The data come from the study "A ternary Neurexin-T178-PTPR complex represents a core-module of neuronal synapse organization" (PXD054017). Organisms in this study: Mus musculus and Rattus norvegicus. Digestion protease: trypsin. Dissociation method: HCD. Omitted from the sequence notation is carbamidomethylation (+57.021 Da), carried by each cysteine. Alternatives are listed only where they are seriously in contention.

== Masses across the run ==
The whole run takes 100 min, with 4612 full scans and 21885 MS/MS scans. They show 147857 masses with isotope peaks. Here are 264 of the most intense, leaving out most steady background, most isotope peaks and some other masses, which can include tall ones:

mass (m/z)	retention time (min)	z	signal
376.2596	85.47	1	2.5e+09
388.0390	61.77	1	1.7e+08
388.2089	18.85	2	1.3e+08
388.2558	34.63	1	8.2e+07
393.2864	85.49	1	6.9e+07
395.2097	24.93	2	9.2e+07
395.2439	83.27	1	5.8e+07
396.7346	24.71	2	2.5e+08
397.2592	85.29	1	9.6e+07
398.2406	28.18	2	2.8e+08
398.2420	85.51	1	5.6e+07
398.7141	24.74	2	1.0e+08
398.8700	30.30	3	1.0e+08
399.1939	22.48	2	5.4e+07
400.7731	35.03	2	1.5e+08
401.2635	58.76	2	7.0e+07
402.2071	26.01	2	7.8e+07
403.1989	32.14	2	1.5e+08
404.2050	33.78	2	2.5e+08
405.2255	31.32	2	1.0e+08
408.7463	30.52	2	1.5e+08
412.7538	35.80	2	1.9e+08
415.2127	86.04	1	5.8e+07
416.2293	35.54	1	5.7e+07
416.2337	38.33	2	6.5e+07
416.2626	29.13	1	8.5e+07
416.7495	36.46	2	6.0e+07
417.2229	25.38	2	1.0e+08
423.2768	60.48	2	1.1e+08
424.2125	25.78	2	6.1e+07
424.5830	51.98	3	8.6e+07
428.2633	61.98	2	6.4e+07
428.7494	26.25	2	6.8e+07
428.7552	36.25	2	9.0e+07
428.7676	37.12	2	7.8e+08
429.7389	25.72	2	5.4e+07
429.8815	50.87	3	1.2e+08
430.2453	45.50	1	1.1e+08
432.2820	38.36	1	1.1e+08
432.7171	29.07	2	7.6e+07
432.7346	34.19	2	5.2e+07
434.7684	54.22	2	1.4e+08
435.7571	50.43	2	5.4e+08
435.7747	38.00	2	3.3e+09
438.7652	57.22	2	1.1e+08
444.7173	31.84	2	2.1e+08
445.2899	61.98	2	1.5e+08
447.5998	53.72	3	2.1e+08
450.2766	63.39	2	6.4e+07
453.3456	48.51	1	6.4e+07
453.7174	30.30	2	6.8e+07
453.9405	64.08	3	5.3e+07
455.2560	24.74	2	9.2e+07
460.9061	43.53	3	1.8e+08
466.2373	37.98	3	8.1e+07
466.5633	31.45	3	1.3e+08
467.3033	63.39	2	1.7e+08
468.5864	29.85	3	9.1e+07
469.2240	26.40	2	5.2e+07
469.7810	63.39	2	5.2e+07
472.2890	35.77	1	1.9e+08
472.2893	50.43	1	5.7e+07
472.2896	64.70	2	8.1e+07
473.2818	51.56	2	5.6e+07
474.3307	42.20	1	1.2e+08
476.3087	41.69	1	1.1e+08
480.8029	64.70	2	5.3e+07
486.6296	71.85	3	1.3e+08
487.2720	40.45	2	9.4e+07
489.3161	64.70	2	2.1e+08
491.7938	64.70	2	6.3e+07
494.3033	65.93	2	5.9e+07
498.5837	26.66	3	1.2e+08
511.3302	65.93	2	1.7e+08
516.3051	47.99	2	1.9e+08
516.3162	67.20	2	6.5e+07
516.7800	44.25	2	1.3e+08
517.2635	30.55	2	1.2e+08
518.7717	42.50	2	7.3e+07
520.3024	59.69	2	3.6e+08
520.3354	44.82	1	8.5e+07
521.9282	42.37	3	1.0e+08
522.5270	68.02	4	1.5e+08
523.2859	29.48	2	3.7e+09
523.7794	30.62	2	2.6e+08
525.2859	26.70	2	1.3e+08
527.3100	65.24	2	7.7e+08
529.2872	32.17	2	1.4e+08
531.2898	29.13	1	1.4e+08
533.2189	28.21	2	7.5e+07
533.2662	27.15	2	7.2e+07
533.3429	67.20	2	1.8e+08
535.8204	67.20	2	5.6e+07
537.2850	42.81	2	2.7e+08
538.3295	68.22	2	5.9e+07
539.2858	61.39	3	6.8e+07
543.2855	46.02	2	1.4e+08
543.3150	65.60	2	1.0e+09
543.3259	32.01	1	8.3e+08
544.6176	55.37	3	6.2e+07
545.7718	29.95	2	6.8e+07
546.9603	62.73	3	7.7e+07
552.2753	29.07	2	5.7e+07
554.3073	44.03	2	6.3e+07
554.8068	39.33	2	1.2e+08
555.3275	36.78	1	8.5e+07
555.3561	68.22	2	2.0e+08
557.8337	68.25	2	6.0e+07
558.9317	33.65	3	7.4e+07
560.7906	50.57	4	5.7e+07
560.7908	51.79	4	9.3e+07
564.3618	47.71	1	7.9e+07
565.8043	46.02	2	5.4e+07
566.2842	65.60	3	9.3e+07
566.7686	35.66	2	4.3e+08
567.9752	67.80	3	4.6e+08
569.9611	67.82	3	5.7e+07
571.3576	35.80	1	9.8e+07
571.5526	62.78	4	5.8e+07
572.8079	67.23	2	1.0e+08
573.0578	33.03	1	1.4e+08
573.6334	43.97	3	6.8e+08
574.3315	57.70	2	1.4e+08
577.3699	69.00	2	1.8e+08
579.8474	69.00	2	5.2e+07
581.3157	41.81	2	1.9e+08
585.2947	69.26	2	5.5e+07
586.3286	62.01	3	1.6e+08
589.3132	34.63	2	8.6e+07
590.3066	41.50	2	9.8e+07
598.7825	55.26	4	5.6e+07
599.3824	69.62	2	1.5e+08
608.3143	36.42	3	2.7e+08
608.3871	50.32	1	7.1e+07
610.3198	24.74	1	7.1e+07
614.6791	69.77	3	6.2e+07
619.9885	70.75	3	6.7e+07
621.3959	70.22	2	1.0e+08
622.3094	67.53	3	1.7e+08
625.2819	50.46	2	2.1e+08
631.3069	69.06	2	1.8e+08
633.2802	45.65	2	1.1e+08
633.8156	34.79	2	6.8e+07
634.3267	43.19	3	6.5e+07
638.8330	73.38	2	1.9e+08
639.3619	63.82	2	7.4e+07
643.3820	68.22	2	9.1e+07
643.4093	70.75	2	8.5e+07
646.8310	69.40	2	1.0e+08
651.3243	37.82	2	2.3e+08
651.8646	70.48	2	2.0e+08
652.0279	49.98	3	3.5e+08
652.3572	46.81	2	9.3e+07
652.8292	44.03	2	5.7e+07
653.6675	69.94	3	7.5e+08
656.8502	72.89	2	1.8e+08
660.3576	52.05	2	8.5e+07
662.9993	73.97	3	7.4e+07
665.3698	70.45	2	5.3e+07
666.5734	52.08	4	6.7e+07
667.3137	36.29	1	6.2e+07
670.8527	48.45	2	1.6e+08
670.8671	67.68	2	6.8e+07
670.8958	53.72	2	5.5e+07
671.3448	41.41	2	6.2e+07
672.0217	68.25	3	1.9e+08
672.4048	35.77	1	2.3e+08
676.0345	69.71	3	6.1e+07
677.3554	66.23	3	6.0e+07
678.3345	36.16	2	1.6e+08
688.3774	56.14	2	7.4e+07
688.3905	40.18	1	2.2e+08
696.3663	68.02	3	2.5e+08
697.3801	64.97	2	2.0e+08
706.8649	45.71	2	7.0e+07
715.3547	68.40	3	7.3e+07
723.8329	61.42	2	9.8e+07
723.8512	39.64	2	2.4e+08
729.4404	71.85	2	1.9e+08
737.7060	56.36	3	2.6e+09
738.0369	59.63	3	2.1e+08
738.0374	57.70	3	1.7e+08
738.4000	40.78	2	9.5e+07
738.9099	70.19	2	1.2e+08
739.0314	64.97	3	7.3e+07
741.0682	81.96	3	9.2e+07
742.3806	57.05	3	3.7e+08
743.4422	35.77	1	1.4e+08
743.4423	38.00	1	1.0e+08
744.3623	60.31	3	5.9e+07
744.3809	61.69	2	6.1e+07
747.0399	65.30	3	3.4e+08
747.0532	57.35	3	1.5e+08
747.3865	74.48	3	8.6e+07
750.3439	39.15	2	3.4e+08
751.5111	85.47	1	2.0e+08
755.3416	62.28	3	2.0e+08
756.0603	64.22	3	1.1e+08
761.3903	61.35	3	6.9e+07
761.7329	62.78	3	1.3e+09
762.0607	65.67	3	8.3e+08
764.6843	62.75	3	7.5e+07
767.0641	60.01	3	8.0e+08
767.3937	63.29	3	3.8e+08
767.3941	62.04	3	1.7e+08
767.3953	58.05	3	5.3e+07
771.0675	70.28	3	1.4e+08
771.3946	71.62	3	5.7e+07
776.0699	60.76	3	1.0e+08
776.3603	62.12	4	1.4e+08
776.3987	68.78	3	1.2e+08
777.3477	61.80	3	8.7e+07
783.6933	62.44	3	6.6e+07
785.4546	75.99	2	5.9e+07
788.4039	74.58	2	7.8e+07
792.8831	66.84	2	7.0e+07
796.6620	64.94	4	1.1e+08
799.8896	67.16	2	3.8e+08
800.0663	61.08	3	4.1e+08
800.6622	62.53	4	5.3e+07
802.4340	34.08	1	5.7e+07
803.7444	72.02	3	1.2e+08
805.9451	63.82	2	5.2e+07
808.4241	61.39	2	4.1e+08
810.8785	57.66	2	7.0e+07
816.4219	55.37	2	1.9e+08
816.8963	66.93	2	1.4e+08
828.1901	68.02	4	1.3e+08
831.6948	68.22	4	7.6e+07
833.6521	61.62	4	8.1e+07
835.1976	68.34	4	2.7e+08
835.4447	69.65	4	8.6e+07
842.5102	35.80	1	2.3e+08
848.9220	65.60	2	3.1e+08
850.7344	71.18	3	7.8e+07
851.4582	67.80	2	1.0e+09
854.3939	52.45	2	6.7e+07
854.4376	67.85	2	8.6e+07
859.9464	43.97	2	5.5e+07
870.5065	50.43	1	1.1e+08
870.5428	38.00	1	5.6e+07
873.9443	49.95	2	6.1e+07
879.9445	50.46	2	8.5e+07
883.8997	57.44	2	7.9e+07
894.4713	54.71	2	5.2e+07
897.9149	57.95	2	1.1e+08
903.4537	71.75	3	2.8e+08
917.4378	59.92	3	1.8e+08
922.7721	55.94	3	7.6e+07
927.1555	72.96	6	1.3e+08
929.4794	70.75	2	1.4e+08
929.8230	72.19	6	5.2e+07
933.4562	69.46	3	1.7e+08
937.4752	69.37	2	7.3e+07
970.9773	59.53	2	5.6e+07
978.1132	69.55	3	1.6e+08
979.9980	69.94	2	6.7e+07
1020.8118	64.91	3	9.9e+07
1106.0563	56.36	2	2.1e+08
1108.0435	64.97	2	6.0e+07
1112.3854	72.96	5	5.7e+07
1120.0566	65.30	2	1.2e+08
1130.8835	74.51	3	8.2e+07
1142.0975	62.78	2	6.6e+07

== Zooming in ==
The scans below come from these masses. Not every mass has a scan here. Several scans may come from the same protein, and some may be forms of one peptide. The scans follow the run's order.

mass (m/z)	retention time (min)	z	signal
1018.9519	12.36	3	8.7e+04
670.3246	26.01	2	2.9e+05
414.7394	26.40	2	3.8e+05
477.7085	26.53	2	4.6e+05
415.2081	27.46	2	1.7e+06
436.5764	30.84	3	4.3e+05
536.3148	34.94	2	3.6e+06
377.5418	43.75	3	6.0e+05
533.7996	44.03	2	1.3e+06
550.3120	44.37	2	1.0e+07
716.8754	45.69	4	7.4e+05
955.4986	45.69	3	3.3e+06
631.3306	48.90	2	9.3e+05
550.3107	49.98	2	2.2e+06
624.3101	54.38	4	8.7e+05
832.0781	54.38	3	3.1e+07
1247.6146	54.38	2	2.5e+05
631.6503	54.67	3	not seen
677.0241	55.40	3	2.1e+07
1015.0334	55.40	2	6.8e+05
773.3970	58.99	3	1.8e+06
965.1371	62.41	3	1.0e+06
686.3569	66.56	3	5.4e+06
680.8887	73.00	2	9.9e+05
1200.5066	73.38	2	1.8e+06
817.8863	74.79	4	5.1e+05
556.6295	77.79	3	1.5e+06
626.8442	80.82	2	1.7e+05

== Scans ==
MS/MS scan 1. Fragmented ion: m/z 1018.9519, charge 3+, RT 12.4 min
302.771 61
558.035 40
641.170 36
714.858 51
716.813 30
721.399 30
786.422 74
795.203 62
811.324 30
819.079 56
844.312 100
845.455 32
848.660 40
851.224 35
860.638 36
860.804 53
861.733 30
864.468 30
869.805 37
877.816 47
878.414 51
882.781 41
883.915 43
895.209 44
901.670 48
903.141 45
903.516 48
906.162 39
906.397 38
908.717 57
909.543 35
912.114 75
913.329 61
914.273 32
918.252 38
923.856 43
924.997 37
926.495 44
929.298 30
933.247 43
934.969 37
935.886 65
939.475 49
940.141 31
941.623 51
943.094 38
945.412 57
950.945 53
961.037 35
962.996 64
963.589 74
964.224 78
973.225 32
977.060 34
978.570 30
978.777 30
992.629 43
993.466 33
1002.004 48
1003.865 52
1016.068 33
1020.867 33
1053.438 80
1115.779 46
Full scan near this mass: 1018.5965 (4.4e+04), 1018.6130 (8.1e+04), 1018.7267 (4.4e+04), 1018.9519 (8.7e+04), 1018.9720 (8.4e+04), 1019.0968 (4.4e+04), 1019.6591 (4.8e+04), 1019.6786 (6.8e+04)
Ions assigned: no ion series assigned
Top candidate: no reliable match

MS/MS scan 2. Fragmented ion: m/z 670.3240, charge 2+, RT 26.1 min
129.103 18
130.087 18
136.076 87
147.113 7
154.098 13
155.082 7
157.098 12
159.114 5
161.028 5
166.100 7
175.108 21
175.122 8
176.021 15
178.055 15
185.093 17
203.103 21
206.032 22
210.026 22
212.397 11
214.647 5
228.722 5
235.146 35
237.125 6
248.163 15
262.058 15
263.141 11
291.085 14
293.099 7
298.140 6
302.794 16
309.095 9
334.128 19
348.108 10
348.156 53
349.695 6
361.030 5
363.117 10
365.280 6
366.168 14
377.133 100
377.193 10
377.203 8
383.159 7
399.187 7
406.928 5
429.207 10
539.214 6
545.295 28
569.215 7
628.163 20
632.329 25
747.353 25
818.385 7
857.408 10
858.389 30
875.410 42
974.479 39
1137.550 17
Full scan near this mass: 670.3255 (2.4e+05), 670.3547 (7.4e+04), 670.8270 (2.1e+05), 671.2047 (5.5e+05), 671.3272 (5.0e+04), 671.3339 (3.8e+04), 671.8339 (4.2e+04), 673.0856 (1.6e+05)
Ions assigned: 147.113 y1 +K, 248.163 y2 +T, 377.203 y3 +E, 545.295 y5 +PA, 632.329 y6 +S, 747.353 y7 +D, 875.410 y8 +Q, 974.479 y9 +V, 1137.550 y10 +Y, 203.103 b2 +TT, 366.168 b3 +Y, 129.103 y1-H2O, 130.087 y1-NH3, 857.408 y8-H2O, 858.389 y8-NH3, 429.207 y8-H2O(2+), 185.093 b2-H2O, 348.156 b3-H2O, 175.108 a2, 235.146 internal YV-CO, 263.141 internal YV, 298.140 internal PAE, 399.187 internal PAET, 136.076 imm Y
Top candidate: TTYVQDSPAETK
How sure: 0.99
Protein: Gamma-aminobutyric acid receptor subunit alpha-3 (Gabra3, P20236, Rattus norvegicus)

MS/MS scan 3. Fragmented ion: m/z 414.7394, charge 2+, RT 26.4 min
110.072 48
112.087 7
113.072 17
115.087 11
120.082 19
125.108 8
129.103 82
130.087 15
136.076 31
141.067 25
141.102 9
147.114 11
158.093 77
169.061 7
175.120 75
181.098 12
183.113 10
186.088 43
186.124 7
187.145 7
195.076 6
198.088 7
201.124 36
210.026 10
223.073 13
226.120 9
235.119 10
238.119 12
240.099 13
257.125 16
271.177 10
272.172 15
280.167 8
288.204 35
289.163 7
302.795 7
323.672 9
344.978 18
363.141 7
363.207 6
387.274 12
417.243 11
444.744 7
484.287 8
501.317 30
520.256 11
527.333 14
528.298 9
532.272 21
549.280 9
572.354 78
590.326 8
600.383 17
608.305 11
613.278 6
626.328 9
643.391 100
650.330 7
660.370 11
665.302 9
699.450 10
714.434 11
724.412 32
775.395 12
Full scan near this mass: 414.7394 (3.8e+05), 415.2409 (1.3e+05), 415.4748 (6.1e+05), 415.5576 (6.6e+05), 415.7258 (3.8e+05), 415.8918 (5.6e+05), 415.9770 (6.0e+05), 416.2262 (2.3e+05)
Ions assigned: 175.120 y1 +R, 288.204 y2 +L, 387.274 y3 +V, 501.317 y4 +N, 572.354 y5 +A, 643.391 y6 +A, 714.434 y7 +A, 186.088 b2 +NA, 257.125 b3 +A, 271.177 y2-NH3, 484.287 y4-NH3, 169.061 b2-NH3, 240.099 b3-NH3, 158.093 a2, 112.087 imm R-NH3
Top candidate: NAAANVLR
How sure: 0.99
Protein: Small conductance calcium-activated potassium channel protein 1 (Kcnn1, Q9EQR3, Mus musculus) (or a close relative)

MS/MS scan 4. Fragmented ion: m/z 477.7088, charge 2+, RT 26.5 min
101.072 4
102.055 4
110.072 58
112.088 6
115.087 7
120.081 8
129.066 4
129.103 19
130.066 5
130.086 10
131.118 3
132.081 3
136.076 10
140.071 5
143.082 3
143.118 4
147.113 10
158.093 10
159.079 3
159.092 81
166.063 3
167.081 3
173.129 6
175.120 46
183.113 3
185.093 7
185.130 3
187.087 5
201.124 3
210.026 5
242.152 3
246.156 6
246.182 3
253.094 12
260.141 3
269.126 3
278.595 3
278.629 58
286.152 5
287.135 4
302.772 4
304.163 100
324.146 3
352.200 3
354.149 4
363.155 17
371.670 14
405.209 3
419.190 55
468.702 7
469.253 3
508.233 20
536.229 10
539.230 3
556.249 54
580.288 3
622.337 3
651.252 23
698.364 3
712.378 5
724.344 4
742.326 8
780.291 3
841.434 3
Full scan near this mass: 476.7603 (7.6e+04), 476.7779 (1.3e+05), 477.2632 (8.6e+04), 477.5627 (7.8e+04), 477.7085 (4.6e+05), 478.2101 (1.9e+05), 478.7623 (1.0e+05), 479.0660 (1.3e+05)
Ions assigned: 175.120 y1 +R, 304.163 y2 +E, 419.190 y3 +D, 556.249 y4 +H, 278.629 y4(2+), 742.326 y5 +W, 371.670 y5(2+), 536.229 b4, 651.252 b5 +D, 780.291 b6 +E, 158.093 y1-NH3, 286.152 y2-H2O, 287.135 y2-NH3, 539.230 y4-NH3, 363.155 y5-NH3(2+), 185.093 a2, 508.233 a4, 468.702 p-H2O(2+), 253.094 internal HD, 324.146 internal WH, 101.072 imm Q, 102.055 imm E, 110.072 imm H, 112.088 imm R-NH3, 159.092 imm W
Top candidate: [Gln->pyro-Glu]-QTWHDER
How sure: 0.98
Protein: Gamma-aminobutyric acid receptor subunit alpha-3 (Gabra3, P20236, Rattus norvegicus)

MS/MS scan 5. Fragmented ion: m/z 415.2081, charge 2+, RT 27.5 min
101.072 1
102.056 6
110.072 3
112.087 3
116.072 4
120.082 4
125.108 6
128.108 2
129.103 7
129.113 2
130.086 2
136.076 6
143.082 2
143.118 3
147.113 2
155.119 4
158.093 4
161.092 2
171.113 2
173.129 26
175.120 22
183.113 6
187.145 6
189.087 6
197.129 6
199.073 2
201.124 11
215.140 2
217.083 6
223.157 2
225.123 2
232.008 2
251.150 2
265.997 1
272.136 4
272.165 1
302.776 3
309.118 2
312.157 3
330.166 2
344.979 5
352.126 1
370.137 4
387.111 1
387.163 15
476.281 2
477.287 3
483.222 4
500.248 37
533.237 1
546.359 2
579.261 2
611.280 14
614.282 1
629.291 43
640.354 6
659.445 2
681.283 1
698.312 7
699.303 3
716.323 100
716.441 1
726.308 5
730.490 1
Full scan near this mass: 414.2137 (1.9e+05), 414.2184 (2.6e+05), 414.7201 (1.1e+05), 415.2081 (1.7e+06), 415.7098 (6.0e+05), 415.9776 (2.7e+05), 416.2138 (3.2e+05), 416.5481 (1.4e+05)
Ions assigned: 175.120 y1 +R, 272.136 y2 +D[Dehydrated], 387.163 y3 +D, 500.248 y4 +L, 629.291 y5 +E, 716.323 y6 +S, 201.124 b2 +LS, 330.166 b3 +E, 158.093 y1-NH3, 370.137 y3-NH3, 483.222 y4-NH3, 611.280 y5-H2O, 698.312 y6-H2O, 699.303 y6-NH3, 183.113 b2-H2O, 312.157 b3-H2O, 173.129 a2, 189.087 internal SE-CO, 199.073 internal SE-H2O, 217.083 internal SE, 102.056 imm E, 112.087 imm R-NH3, 129.113 imm R
Top candidate: LSELDD[Dehydrated]R
How sure: 0.80
Other possibilities: LSELD[Dehydrated]DR (0.05)
These differ only in where the modification sits.
Protein: Vesicle-associated membrane protein 2 (Vamp2, P63044, Mus musculus) (or a close relative)

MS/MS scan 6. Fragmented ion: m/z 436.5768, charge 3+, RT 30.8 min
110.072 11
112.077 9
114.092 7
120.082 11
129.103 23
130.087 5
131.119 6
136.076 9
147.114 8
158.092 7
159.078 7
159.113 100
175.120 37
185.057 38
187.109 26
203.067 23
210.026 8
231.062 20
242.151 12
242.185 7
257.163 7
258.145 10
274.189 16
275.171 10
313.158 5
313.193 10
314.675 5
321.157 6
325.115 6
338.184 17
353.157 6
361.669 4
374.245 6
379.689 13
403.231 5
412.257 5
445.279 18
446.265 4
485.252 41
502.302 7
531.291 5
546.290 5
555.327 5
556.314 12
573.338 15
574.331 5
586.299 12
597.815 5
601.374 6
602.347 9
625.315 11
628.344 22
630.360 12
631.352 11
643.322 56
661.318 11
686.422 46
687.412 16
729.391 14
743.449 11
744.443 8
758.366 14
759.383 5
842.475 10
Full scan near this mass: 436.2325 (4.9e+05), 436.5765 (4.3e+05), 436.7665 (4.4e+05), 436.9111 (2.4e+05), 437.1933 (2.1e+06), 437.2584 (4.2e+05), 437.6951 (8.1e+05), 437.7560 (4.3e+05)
Ions assigned: 175.120 y1 +R, 274.189 y2 +V, 403.231 y3 +E, 531.291 y4 +Q, 628.344 y5 +P, 314.675 y5(2+), 729.391 y6 +T, 842.475 y7 +L, 597.815 y11(2+), 158.092 y1-NH3, 257.163 y2-NH3, 110.072 imm H
Top candidate: LGTGHLTPQEVR
How sure: 0.99
Protein: LETM1 domain containing 1 (Letmd1, B0K026, Rattus norvegicus)

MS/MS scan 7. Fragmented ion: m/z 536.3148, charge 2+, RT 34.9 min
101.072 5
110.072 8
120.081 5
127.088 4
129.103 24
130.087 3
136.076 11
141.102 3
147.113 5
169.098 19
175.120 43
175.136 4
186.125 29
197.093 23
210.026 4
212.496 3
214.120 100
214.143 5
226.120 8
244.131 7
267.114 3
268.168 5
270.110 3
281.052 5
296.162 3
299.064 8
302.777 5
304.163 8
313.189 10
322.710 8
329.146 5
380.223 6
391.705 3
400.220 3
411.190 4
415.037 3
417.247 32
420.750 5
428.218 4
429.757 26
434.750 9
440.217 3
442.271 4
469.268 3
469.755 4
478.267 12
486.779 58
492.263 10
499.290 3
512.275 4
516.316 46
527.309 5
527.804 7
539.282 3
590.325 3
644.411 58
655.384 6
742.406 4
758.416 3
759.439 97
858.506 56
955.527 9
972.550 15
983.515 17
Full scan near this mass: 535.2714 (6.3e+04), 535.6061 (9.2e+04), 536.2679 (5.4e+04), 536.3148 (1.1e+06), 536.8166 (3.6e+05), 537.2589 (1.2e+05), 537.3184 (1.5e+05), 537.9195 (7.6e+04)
Ions assigned: 175.120 y1 +R, 304.163 y2 +E, 417.247 y3 +L, 516.316 y4 +V, 644.411 y5 +K, 322.710 y5(2+), 759.439 y6 +D, 380.223 y6(2+), 858.506 y7 +V, 429.757 y7(2+), 972.550 y8 +N, 486.779 y8(2+), 214.120 b2 +VN, 313.189 b3 +V, 428.218 b4 +D, 655.384 b6 +KV, 400.220 y3-NH3, 499.290 y4-NH3, 742.406 y6-NH3, 420.750 y7-H2O(2+), 955.527 y8-NH3, 478.267 y8-NH3(2+), 197.093 b2-NH3, 296.162 b3-NH3, 411.190 b4-NH3, 539.282 b5-NH3, 186.125 a2, 527.309 p-H2O(2+), 527.804 p-NH3(2+), 244.131 internal DK, 329.146 internal NVD, 442.271 internal VDKV
Top candidate: VNVDKVLER
How sure: 0.99
Protein: Vesicle-associated membrane protein 2 (Vamp2, P63044, Mus musculus) (or a close relative)

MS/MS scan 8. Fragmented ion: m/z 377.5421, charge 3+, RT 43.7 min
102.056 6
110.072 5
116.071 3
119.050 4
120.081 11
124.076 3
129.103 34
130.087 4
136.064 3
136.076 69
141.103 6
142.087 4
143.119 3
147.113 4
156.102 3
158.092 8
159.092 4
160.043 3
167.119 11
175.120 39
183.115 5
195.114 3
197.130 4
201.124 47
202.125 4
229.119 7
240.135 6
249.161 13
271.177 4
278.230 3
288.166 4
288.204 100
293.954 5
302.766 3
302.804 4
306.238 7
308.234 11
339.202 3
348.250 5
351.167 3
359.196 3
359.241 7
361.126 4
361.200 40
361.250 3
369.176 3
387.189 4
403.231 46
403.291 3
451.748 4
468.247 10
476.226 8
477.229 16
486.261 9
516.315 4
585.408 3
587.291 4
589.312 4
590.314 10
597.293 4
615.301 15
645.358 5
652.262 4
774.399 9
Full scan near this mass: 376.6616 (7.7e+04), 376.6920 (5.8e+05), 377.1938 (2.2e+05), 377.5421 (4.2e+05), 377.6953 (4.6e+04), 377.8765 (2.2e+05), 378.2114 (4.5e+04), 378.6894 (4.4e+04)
Ions assigned: 175.120 y1 +R, 288.204 y2 +I, 403.231 y3 +D, 516.315 y4 +I, 645.358 y5 +E, 774.399 y6 +E, 451.748 y7(2+) +K, 229.119 b2 +DL, 486.261 b4 +KE, 615.301 b5 +E, 158.092 y1-NH3, 271.177 y2-NH3, 339.202 b3-H2O, 468.247 b4-H2O, 597.293 b5-H2O, 201.124 a2, 369.176 internal KEE-H2O, 387.189 internal KEE, 102.056 imm E, 202.125 a2 isotope
Top candidate: DLKEEIDIR
How sure: 0.99
Protein: Protein C1orf43 homolog (Q8R092, Mus musculus)

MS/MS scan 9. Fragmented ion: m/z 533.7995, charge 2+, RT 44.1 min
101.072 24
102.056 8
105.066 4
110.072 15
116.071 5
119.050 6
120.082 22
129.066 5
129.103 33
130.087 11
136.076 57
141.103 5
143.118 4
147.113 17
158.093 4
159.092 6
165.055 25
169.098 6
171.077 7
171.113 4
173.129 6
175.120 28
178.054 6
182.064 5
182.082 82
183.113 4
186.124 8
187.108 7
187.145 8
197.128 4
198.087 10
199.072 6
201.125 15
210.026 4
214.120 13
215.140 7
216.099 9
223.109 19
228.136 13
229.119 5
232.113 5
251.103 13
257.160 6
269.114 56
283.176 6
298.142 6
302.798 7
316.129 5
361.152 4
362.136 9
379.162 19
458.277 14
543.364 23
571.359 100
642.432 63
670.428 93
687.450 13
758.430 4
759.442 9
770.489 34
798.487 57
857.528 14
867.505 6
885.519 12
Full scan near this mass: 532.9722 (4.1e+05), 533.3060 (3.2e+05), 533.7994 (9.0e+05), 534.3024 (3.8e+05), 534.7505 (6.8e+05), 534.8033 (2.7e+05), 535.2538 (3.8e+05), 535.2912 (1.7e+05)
Ions assigned: 182.082 y1 +Y, 269.114 y2 +S, 458.277 b4, 571.359 b5 +L, 670.428 b6 +V, 798.487 b7 +Q, 885.519 b8 +S, 251.103 y2-H2O, 379.162 y3-H2O, 867.505 b8-H2O, 543.364 a5, 642.432 a6, 770.489 a7, 857.528 a8, 173.129 internal SL-CO, 183.113 internal SL-H2O, 187.145 internal LT-CO, 197.128 internal LT-H2O, 198.087 internal QS-H2O, 201.125 internal SL, 215.140 internal LT, 216.099 internal QS, 228.136 internal VQ, 101.072 imm Q, 136.076 imm Y
Top candidate: RLTSLVQSY
How sure: 0.99
Protein: Regulator of G-protein signaling 7 (Rgs7, O54829, Mus musculus)

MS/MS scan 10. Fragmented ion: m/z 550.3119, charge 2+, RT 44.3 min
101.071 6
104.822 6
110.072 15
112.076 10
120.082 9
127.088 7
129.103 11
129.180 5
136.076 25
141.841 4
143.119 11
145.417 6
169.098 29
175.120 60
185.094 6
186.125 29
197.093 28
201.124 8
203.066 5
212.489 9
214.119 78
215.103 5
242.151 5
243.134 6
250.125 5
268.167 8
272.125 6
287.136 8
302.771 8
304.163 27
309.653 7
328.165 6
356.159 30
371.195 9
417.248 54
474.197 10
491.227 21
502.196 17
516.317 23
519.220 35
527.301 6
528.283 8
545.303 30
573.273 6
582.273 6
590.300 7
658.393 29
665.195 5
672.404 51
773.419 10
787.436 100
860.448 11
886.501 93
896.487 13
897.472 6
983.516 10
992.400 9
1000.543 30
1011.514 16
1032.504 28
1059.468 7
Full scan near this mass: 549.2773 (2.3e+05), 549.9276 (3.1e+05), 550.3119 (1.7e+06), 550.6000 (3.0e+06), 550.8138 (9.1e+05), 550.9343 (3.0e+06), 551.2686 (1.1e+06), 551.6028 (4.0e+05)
Compared with scan 7, this peptide measures about 27.99 Da heavier. Shared peaks include scan 7's b2, y1, y2, y3 and y4. Moved by the same mass: scan 7's y5 to 672.404, y6 to 787.436, y7 to 886.501, y8 to 1000.543.
Ions assigned: 175.120 y1 +R, 304.163 y2 +E, 417.248 y3 +L, 516.317 y4 +V, 672.404 y5 +K[Formyl], 787.436 y6 +D, 886.501 y7 +V, 1000.543 y8 +N, 214.119 b2 +VN, 287.136 y2-NH3, 983.516 y8-NH3, 197.093 b2-NH3, 186.125 a2, 215.103 internal VD, 243.134 internal LE, 272.125 internal DK[Formyl], 371.195 internal VDK[Formyl]
Top candidate: VNVDK[Formyl]VLER
How sure: 0.90
Protein: Vesicle-associated membrane protein 2 (Vamp2, P63044, Mus musculus) (or a close relative)

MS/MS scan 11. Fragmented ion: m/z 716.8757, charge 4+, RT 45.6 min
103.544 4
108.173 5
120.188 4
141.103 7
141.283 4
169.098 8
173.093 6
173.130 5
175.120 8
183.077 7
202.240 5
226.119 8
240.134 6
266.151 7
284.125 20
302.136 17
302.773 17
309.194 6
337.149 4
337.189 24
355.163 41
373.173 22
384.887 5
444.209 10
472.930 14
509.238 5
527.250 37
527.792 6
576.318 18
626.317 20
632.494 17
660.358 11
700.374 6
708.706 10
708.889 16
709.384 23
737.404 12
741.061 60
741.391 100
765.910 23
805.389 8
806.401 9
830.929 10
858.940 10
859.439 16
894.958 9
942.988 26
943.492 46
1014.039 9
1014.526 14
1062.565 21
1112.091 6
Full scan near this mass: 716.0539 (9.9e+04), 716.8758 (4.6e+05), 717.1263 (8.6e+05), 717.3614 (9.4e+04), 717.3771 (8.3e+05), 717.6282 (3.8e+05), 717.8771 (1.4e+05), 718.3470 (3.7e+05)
Ions assigned: 175.120 y1 +R, 527.792 y9(2+), 576.318 y10(2+) +P, 660.358 y12(2+) +PA, 708.889 y13(2+) +P, 472.930 y13(3+), 737.404 y14(2+) +G, 765.910 y15(2+) +G, 858.940 y17(2+) +GE, 942.988 y19(2+) +PA, 1014.039 y21(2+) +AA, 1062.565 y22(2+) +P, 708.706 y22(3+), 741.061 y23(3+) +P, 302.136 b3 +[Acetyl]-SAT, 373.173 b4 +A, 444.209 b5 +A, 741.391 b8 +TVP, 700.374 y13-NH3(2+), 183.077 b2-H2O, 284.125 b3-H2O, 355.163 b4-H2O, 527.250 b6-H2O, 626.317 b7-H2O, 173.093 a2, 141.103 internal PA-CO, 169.098 internal PA, 226.119 internal PAG, 240.134 internal PAA, 266.151 internal PPA, 337.189 internal PPAA, 709.384 y13(2+) isotope, 859.439 y17(2+) isotope, 943.492 y19(2+) isotope
Top candidate: [Acetyl]-SATAATVPPAAPAGEGGPPAPPPNLTSNRR
How sure: 0.99
Protein: Vesicle-associated membrane protein 2 (Vamp2, P63044, Mus musculus)

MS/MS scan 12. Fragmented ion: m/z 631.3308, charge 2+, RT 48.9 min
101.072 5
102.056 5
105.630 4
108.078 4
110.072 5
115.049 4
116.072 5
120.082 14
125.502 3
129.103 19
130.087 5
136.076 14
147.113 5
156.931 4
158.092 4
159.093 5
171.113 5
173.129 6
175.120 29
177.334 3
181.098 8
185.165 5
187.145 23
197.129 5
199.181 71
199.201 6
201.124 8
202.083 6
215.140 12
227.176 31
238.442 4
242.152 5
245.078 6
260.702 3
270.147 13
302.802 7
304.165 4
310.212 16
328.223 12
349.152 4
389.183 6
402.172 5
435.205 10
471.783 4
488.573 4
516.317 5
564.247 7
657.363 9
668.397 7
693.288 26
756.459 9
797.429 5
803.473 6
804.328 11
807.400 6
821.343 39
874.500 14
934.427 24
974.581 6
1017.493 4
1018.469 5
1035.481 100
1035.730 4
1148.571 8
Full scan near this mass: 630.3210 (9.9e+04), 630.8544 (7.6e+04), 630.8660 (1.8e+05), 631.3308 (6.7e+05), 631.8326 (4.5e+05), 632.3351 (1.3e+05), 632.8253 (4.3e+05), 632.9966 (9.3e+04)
Ions assigned: 175.120 y1 +R, 304.165 y2 +E, 435.205 y3 +M, 564.247 y4 +E, 693.288 y5 +E, 821.343 y6 +Q, 934.427 y7 +L, 1035.481 y8 +T, 1148.571 y9 +I, 227.176 b2 +II, 328.223 b3 +T, 158.092 y1-NH3, 804.328 y6-NH3, 402.172 y6-H2O(2+), 1018.469 y8-NH3, 310.212 b3-H2O, 199.181 a2, 187.145 internal IT-CO, 197.129 internal IT-H2O, 215.140 internal IT, 242.152 internal LQ, 101.072 imm Q, 102.056 imm E
Top candidate: IITLQEEMER
How sure: 0.99
Protein: Protein RUFY3 (Rufy3, Q9D394, Mus musculus)

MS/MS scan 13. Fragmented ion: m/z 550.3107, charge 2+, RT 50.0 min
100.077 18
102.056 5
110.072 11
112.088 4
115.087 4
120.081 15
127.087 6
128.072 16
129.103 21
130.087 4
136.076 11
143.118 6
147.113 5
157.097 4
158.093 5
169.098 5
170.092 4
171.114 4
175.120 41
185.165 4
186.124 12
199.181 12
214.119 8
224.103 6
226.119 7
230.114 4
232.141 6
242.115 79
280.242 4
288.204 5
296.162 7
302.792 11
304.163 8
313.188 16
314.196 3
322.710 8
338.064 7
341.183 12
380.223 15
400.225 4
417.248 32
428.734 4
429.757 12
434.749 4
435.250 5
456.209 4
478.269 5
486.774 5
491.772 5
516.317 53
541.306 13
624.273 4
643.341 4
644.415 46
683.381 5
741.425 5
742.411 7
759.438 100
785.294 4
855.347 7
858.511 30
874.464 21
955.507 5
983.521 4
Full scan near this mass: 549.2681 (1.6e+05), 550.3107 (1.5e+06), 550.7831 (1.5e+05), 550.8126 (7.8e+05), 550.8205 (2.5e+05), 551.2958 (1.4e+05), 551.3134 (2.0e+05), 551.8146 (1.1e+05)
The same precursor as scan 10, but 6 min later. A modification may sit on another residue here, which would move the fragments between the two sites. The peaks in common include scan 10's y1, y2, y3 and y4.
Ions assigned: 175.120 y1 +R, 304.163 y2 +E, 417.248 y3 +L, 516.317 y4 +V, 644.415 y5 +K, 322.710 y5(2+), 759.438 y6 +D, 380.223 y6(2+), 858.511 y7 +V, 429.757 y7(2+), 486.774 y8(2+) +N, 128.072 b1 +[Formyl]-V, 242.115 b2 +N, 341.183 b3 +V, 456.209 b4 +D, 683.381 b6 +KV, 158.093 y1-NH3, 400.225 y3-NH3, 314.196 y5-NH3(2+), 741.425 y6-H2O, 742.411 y6-NH3, 478.269 y8-NH3(2+), 224.103 b2-H2O, 100.077 a1, 214.119 a2, 313.188 a3, 541.306 p-H2O(2+), 102.056 imm E, 112.088 imm R-NH3
Top candidate: [Formyl]-VNVDKVLER
How sure: 0.90
Protein: Vesicle-associated membrane protein 2 (Vamp2, P63044, Mus musculus) (or a close relative)

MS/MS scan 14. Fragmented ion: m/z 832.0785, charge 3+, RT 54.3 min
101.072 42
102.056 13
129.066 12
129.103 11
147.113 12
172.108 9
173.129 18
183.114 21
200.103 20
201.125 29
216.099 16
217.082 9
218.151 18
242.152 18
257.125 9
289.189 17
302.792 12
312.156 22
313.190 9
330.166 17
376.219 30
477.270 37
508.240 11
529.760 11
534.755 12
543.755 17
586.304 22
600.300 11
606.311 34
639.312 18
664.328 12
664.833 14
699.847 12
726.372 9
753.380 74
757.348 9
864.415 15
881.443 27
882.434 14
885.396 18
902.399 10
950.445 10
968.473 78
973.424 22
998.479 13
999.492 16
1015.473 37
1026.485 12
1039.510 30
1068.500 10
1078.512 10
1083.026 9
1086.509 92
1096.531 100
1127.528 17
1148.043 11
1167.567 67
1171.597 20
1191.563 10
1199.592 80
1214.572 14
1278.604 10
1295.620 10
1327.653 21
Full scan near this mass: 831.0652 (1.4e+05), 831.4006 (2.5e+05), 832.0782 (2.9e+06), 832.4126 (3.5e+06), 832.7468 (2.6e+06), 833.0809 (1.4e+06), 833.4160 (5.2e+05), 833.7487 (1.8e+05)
Ions assigned: 147.113 y1 +K, 218.151 y2 +A, 289.189 y3 +A, 376.219 y4 +S, 477.270 y5 +T, 606.311 y6 +E, 753.380 y7 +F, 881.443 y8 +Q, 968.473 y9 +S, 1039.510 y10 +A, 1096.531 y11 +G, 1167.567 y12 +A, 1295.620 y13 +Q, 1026.485 y20(2+), 1083.026 y21(2+) +L, 201.125 b2 +LS, 330.166 b3 +E, 1015.473 b9, 508.240 b9(2+), 1086.509 b10 +A, 543.755 b10(2+), 1199.592 b11 +L, 600.300 b11(2+), 1327.653 b12 +Q, 664.328 b12(2+), 699.847 b13(2+) +A, 129.103 y1-H2O, 864.415 y8-NH3, 1078.512 y11-H2O, 1278.604 y13-NH3, 639.312 y13-H2O(2+), 183.114 b2-H2O, 312.156 b3-H2O, 882.434 b8-H2O, 1068.500 b10-H2O, 534.755 b10-H2O(2+), 173.129 a2, 1171.597 a11, 129.066 internal AG, 172.108 internal QA-CO, 200.103 internal QA, 216.099 internal SQ, 217.082 internal SE, 242.152 internal LQ, 257.125 internal QAG, 313.190 internal ALQ, 101.072 imm Q, 102.056 imm E, 664.833 b12(2+) isotope
Top candidate: LSELDDRADALQAGASQFETSAAK
How sure: 0.99
Protein: Vesicle-associated membrane protein 2 (Vamp2, P63044, Mus musculus) (or a close relative)

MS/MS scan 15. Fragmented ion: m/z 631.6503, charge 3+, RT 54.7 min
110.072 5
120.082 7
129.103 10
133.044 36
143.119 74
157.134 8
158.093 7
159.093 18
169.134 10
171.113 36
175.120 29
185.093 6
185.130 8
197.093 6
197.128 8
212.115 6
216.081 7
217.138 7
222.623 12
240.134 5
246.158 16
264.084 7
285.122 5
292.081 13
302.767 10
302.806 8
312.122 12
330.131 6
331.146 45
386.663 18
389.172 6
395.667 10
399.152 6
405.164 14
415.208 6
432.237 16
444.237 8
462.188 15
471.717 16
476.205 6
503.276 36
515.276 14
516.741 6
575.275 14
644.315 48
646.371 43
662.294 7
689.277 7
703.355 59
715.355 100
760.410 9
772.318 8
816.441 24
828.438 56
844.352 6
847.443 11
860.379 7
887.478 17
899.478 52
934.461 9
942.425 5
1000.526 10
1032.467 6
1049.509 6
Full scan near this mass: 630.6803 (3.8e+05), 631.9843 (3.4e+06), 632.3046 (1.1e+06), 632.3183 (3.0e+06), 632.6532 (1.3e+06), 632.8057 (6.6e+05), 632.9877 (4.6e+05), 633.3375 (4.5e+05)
Ions assigned: 175.120 y1 +R, 246.158 y2 +A, 432.237 y3 +W, 503.276 y4 +A, 171.113 b2 +AV, 331.146 b3 +C, 462.188 b4 +M, 575.275 b5 +L, 158.093 y1-NH3, 415.208 y3-NH3, 860.379 b8-NH3, 1032.467 b10-NH3, 143.119 a2, 405.164 internal CML, 133.044 imm C(cam), 159.093 imm W
Top candidate: AVCMLSNTTAIVEAWAR
How sure: 0.99
Protein: Tubulin alpha chain-like 3 (Tubal3, Q3UX10, Mus musculus)

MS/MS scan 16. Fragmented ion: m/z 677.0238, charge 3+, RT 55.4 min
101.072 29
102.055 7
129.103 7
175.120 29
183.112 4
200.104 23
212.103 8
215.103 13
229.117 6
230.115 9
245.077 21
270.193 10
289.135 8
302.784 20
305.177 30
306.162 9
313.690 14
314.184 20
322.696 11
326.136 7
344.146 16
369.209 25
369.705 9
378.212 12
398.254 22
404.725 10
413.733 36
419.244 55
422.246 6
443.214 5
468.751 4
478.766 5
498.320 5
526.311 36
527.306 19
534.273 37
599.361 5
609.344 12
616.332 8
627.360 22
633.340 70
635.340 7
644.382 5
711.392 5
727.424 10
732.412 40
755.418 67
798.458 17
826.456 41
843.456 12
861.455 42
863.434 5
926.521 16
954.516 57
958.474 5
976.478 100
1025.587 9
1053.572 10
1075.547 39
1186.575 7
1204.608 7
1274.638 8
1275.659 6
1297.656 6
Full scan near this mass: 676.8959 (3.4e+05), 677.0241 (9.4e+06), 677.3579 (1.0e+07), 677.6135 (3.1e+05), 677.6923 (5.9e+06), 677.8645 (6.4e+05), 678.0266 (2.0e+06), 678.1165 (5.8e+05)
Ions assigned: 175.120 y1 +R, 306.162 y2 +M, 419.244 y3 +I, 534.273 y4 +D, 633.340 y5 +V, 732.412 y6 +V, 861.455 y7 +E, 976.478 y8 +D, 1075.547 y9 +V, 1274.638 y11 +AQ, 270.193 b2 +RL, 398.254 b3 +Q, 526.311 b4 +Q, 627.360 b5 +T, 314.184 b5(2+), 755.418 b6 +Q, 378.212 b6(2+), 826.456 b7 +A, 413.733 b7(2+), 954.516 b8 +Q, 1053.572 b9 +V, 1297.656 b11 +DE, 289.135 y2-NH3, 958.474 y8-H2O, 1186.575 y10-NH3, 609.344 b5-H2O, 305.177 b5-H2O(2+), 369.209 b6-H2O(2+), 369.705 b6-NH3(2+), 404.725 b7-H2O(2+), 468.751 b8-H2O(2+), 498.320 a4, 599.361 a5, 727.424 a6, 798.458 a7, 926.521 a8, 1025.587 a9, 200.104 internal QA, 212.103 internal QT-H2O, 215.103 internal VD, 230.115 internal QT, 245.077 internal DE, 326.136 internal VDE-H2O, 344.146 internal VDE, 443.214 internal VDEV, 101.072 imm Q, 102.055 imm E
Top candidate: RLQQTQAQVDEVVDIMR
How sure: 0.99
Protein: Vesicle-associated membrane protein 2 (Vamp2, P63044, Mus musculus)

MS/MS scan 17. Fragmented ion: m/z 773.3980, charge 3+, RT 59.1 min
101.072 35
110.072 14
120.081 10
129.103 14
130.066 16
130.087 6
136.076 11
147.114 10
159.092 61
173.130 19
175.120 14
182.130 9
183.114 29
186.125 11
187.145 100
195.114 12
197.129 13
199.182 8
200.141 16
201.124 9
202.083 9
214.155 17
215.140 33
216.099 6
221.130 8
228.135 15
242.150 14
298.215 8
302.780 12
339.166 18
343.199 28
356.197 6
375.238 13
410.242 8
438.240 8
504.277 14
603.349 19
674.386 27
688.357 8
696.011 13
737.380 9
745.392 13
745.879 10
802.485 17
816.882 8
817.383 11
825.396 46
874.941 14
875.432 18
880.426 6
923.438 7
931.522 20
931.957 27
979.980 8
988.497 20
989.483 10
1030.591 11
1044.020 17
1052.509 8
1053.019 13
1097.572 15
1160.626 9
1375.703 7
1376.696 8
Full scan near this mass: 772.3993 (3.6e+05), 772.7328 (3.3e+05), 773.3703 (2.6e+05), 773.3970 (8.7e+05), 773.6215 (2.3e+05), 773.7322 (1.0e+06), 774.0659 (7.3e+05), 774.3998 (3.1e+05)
Ions assigned: 175.120 y1 +R, 375.238 y3 +TV, 504.277 y4 +E, 603.349 y5 +V, 674.386 y6 +A, 802.485 y7 +K, 931.522 y8 +E, 1030.591 y9 +V, 1375.703 y12 +SEE, 688.357 y12(2+), 745.392 y13(2+) +N, 825.396 y14(2+) +C, 874.941 y15(2+) +V, 931.957 y16(2+) +N, 988.497 y17(2+) +L, 1052.509 y18(2+) +Q, 215.140 b2 +TI, 343.199 b3 +Q, 816.882 y14-NH3(2+), 923.438 y16-NH3(2+), 979.980 y17-NH3(2+), 1044.020 y18-NH3(2+), 197.129 b2-H2O, 187.145 a2, 173.130 internal TV-CO, 183.114 internal TV-H2O, 200.141 internal KA, 201.124 internal TV, 202.083 internal NS, 214.155 internal IQ-CO, 228.135 internal LN, 242.150 internal IQ, 356.197 internal QLN, 101.072 imm Q, 817.383 y14-NH3(2+) isotope, 1053.019 y18(2+) isotope, 1376.696 y12 isotope
Top candidate: TIQLNVCNSEEVEKAVETVR
How sure: 0.99
Protein: D-beta-hydroxybutyrate dehydrogenase, mitochondrial (Bdh1, P29147, Rattus norvegicus)

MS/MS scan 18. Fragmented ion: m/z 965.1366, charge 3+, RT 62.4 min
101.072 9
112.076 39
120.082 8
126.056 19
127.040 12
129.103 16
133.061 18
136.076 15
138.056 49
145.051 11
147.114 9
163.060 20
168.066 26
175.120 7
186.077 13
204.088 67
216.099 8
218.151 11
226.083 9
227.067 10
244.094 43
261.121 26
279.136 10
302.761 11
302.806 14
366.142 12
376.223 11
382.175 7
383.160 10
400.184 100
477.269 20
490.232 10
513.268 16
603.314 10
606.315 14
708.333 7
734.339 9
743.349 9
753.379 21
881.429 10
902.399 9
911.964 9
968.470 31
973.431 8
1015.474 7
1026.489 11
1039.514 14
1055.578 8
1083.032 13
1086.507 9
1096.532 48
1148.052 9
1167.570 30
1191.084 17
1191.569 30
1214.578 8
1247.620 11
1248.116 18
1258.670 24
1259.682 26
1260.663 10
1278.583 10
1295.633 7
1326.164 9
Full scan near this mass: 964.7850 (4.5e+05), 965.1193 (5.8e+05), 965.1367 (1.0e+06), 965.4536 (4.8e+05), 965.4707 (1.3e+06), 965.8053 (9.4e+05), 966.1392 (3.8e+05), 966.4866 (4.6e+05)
Against scan 14, the neutral mass is about 399.17 Da heavier. Recurring here: that scan's y8, y9, y10, y11, y12, y13, y20(2+) and y21(2+). Moved by the same mass, divided by the ion's charge: that scan's b10(2+) to 743.349 (b13(2+) here).
Ions assigned: 147.114 y1 +K, 218.151 y2 +A, 376.223 y4 +SA, 477.269 y5 +T, 606.315 y6 +E, 753.379 y7 +F, 881.429 y8 +Q, 968.470 y9 +S, 1039.514 y10 +A, 1096.532 y11 +G, 1167.570 y12 +A, 1295.633 y13 +Q, 1026.489 y20(2+), 1083.032 y21(2+) +L, 1191.084 y23(2+) +SE, 1247.620 y24(2+) +L, 244.094 b2 +DQ, 400.184 b3 +K[Formyl], 513.268 b4 +L, 743.349 b13(2+), 129.103 y1-H2O, 226.083 b2-H2O, 227.067 b2-NH3, 382.175 b3-H2O, 383.160 b3-NH3, 734.339 b13-H2O(2+), 216.099 a2, 101.072 imm Q, 120.082 imm F, 1248.116 y24(2+) isotope
Top candidate: DQK[Formyl]LSELDDRADALQAGASQFETSAAK
How sure: 0.90
Protein: Vesicle-associated membrane protein 2 (Vamp2, P63044, Mus musculus) (or a close relative)

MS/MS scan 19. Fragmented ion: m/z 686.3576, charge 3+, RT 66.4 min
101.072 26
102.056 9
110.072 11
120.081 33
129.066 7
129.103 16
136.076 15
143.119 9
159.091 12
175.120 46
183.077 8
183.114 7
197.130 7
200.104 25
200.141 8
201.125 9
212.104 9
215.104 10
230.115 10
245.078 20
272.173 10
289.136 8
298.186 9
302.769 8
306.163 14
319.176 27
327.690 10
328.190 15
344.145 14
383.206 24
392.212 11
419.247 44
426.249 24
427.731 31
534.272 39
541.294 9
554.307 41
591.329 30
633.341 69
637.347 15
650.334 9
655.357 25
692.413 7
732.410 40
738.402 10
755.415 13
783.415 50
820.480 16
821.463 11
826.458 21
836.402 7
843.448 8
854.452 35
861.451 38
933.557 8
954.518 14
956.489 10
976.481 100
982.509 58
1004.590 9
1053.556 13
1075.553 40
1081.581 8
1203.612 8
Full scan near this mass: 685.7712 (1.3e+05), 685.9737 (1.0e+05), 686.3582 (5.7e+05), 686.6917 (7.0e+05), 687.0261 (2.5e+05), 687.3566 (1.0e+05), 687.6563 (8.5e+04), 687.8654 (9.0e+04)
Compared with scan 16, the neutral mass is about 28.00 Da heavier. Recurring here: that scan's y2, y3, y4, y5, y6, y7, y8 and y9. Shifted by that mass: that scan's b2 to 298.186, b3 to 426.249, b4 to 554.307, b5 to 655.357, b6 to 783.415.
Ions assigned: 175.120 y1 +R, 306.163 y2 +M, 419.247 y3 +I, 534.272 y4 +D, 633.341 y5 +V, 732.410 y6 +V, 861.451 y7 +E, 976.481 y8 +D, 1075.553 y9 +V, 1203.612 y10 +Q, 298.186 b2 +[Formyl]-RL, 426.249 b3 +Q, 554.307 b4 +Q, 655.357 b5 +T, 783.415 b6 +Q, 392.212 b6(2+), 854.452 b7 +A, 427.731 b7(2+), 982.509 b8 +Q, 1081.581 b9 +V, 541.294 b9(2+), 289.136 y2-NH3, 843.448 y7-H2O, 637.347 b5-H2O, 319.176 b5-H2O(2+), 383.206 b6-H2O(2+), 755.415 a6, 826.458 a7, 954.518 a8, 200.104 internal QA, 212.104 internal QT-H2O, 215.104 internal VD, 230.115 internal QT, 245.078 internal DE, 328.190 internal EVV, 344.145 internal VDE, 101.072 imm Q, 102.056 imm E
Top candidate: [Formyl]-RLQQTQAQVDEVVDIMR
How sure: 0.85
Protein: Vesicle-associated membrane protein 2 (Vamp2, P63044, Mus musculus)

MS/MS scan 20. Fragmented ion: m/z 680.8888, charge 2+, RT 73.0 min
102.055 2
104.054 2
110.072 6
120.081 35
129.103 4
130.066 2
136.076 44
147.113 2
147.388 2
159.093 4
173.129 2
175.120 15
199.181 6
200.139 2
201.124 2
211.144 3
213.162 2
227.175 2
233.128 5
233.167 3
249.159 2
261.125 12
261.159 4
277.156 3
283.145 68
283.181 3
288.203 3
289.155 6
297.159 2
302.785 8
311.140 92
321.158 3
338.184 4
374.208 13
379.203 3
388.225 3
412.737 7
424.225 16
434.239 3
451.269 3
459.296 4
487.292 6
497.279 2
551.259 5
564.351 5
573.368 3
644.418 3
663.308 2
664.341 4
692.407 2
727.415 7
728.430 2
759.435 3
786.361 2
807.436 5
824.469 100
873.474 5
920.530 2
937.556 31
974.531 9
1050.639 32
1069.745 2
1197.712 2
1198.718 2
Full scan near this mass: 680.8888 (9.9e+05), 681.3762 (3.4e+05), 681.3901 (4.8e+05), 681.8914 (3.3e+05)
Ions assigned: 175.120 y1 +R, 338.184 y2 +Y, 451.269 y3 +I, 564.351 y4 +I, 727.415 y5 +Y, 824.469 y6 +P, 412.737 y6(2+), 937.556 y7 +L, 1050.639 y8 +I, 1197.712 y9 +F, 311.140 b2 +YF, 424.225 b3 +I, 321.158 y2-NH3, 434.239 y3-NH3, 807.436 y6-NH3, 920.530 y7-NH3, 283.145 a2, 199.181 internal IL-CO, 211.144 internal LP, 227.175 internal IL, 233.128 internal PY-CO, 233.167 internal FI-CO, 249.159 internal YI-CO, 261.125 internal PY, 261.159 internal FI, 277.156 internal YI, 374.208 internal LPY, 487.292 internal ILPY, 120.081 imm F, 136.076 imm Y, 1198.718 y9 isotope
Top candidate: YFILPYIIYR
How sure: 0.99
Protein: Dol-P-Glc:Glc(2)Man(9)GlcNAc(2)-PP-Dol alpha-1,2-glucosyltransferase (Alg10b, Q3UGP8, Mus musculus)

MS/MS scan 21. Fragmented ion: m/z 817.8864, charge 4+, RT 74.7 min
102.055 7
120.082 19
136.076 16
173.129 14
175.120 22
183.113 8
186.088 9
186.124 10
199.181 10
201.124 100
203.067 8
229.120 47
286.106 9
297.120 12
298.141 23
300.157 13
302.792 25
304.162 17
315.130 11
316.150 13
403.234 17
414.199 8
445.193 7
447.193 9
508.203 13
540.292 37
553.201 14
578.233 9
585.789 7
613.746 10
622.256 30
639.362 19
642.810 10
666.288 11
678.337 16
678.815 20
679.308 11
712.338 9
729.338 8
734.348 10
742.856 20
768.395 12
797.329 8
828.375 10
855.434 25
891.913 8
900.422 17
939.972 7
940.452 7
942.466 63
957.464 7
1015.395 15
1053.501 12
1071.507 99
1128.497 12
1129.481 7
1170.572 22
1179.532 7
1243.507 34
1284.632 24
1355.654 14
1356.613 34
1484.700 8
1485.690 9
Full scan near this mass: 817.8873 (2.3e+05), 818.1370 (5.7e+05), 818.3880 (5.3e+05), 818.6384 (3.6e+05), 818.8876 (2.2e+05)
Ions assigned: 175.120 y1 +R, 304.162 y2 +E, 403.234 y3 +V, 540.292 y4 +H, 639.362 y5 +V, 768.395 y6 +E, 855.434 y7 +S, 942.466 y8 +S, 1071.507 y9 +E, 1170.572 y10 +V, 585.789 y10(2+), 1284.632 y11 +N, 642.810 y11(2+), 1355.654 y12 +A, 678.337 y12(2+), 1484.700 y13 +E, 742.856 y13(2+), 900.422 y16(2+) +DSI, 229.120 b2 +DL, 300.157 b3 +A, 447.193 b4 +M[Oxidation], 578.233 b5 +M, 828.375 b7 +IH, 1128.497 b10 +DQG, 1243.507 b11 +D, 622.256 b11(2+), 1356.613 b12 +L, 1053.501 y9-H2O, 734.348 y13-NH3(2+), 891.913 y16-NH3(2+), 613.746 b11-NH3(2+), 201.124 a2, 186.088 internal QG, 203.067 internal DS, 297.120 internal EAN-H2O, 298.141 internal IDS-H2O, 315.130 internal EAN, 316.150 internal IDS, 414.199 internal QGDL, 445.193 internal DSIE, 102.055 imm E
Top candidate: DLAM[Oxidation]MIHDQGDLIDSIEANVESSEVHVER
How sure: 0.90
Other possibilities: DLAMM[Oxidation]IHDQGDLIDSIEANVESSEVHVER (0.10)
These differ only in where the modification sits.
Protein: Syntaxin-12 (Stx12, G3V7P1, Rattus norvegicus)

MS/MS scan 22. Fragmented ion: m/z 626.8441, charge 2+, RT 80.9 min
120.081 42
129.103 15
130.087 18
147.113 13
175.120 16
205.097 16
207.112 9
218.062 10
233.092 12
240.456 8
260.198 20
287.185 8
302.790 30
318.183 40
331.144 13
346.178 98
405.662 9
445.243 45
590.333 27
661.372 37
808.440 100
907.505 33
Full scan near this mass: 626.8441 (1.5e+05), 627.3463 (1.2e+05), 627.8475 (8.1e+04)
Ions assigned: 147.113 y1 +K, 260.198 y2 +L, 590.333 y5 +GCL, 661.372 y6 +A, 808.440 y7 +F, 907.505 y8 +V, 233.092 b2 +[Formyl]-GF, 346.178 b3 +L, 445.243 b4 +V, 129.103 y1-H2O, 130.087 y1-NH3, 205.097 a2, 318.183 a3, 218.062 internal GC, 331.144 internal GCL, 120.081 imm F
Top candidate: [Formyl]-GFLVFAGCLLK
How sure: 0.90
Protein: D-beta-hydroxybutyrate dehydrogenase, mitochondrial (Bdh1, P29147, Rattus norvegicus)

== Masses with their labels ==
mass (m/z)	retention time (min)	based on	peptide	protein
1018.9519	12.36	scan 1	unlabelled	-
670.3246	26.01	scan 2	TTYVQDSPAETK	Gabra3
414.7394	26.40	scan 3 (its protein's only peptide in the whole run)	NAAANVLR	Kcnn1 (or a close relative) (rests on one peptide)
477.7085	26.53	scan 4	[Gln->pyro-Glu]-QTWHDER	Gabra3
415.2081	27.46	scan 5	LSELDD[Dehydrated]R (site uncertain)	Vamp2 (or a close relative)
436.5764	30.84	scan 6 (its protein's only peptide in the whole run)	LGTGHLTPQEVR	Letmd1 (rests on one peptide)
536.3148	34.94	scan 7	VNVDKVLER	Vamp2 (or a close relative)
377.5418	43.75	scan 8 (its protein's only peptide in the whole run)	DLKEEIDIR	Protein C1orf43 homolog (Q8R092) (rests on one peptide)
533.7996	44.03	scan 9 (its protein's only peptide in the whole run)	RLTSLVQSY	Rgs7 (rests on one peptide)
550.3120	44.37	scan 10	VNVDK[Formyl]VLER	Vamp2 (or a close relative)
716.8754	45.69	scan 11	[Acetyl]-SATAATVPPAAPAGEGGPPAPPPNLTSNRR	Vamp2
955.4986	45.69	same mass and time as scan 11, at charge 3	[Acetyl]-SATAATVPPAAPAGEGGPPAPPPNLTSNRR	Vamp2
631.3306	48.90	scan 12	IITLQEEMER	Rufy3
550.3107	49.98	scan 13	[Formyl]-VNVDKVLER	Vamp2 (or a close relative)
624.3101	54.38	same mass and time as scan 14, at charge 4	LSELDDRADALQAGASQFETSAAK	Vamp2 (or a close relative)
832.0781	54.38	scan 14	LSELDDRADALQAGASQFETSAAK	Vamp2 (or a close relative)
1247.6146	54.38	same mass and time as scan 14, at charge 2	LSELDDRADALQAGASQFETSAAK	Vamp2 (or a close relative)
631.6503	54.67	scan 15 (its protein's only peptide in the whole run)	AVCMLSNTTAIVEAWAR	Tubal3 (rests on one peptide)
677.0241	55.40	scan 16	RLQQTQAQVDEVVDIMR	Vamp2
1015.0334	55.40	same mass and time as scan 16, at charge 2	RLQQTQAQVDEVVDIMR	Vamp2
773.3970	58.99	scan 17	TIQLNVCNSEEVEKAVETVR	Bdh1
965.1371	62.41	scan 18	DQK[Formyl]LSELDDRADALQAGASQFETSAAK	Vamp2 (or a close relative)
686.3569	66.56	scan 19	[Formyl]-RLQQTQAQVDEVVDIMR	Vamp2
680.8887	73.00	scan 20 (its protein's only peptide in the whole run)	YFILPYIIYR	Alg10b (rests on one peptide)
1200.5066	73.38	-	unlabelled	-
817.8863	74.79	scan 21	DLAM[Oxidation]MIHDQGDLIDSIEANVESSEVHVER (site uncertain)	Stx12
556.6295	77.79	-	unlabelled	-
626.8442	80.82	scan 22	[Formyl]-GFLVFAGCLLK	Bdh1

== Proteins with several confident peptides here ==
- Scans 2 and 4: 2 peptides of Gamma-aminobutyric acid receptor subunit alpha-3 (Gabra3, P20236, Rattus norvegicus). These scans cover residues 120-126 and 437-448 of its 493 residues.
- Scans 5, 7, 10, 11, 13, 14, 16, 18 and 19: 6 peptides of Vesicle-associated membrane protein 2 (Vamp2, P63044, Mus musculus). These scans cover residues 2-83 of its 116 residues. 4 of the peptides could also come from a close relative.
- Scans 17 and 22: 2 peptides of D-beta-hydroxybutyrate dehydrogenase, mitochondrial (Bdh1, P29147, Rattus norvegicus). These scans cover residues 79-89 and 109-128 of its 343 residues.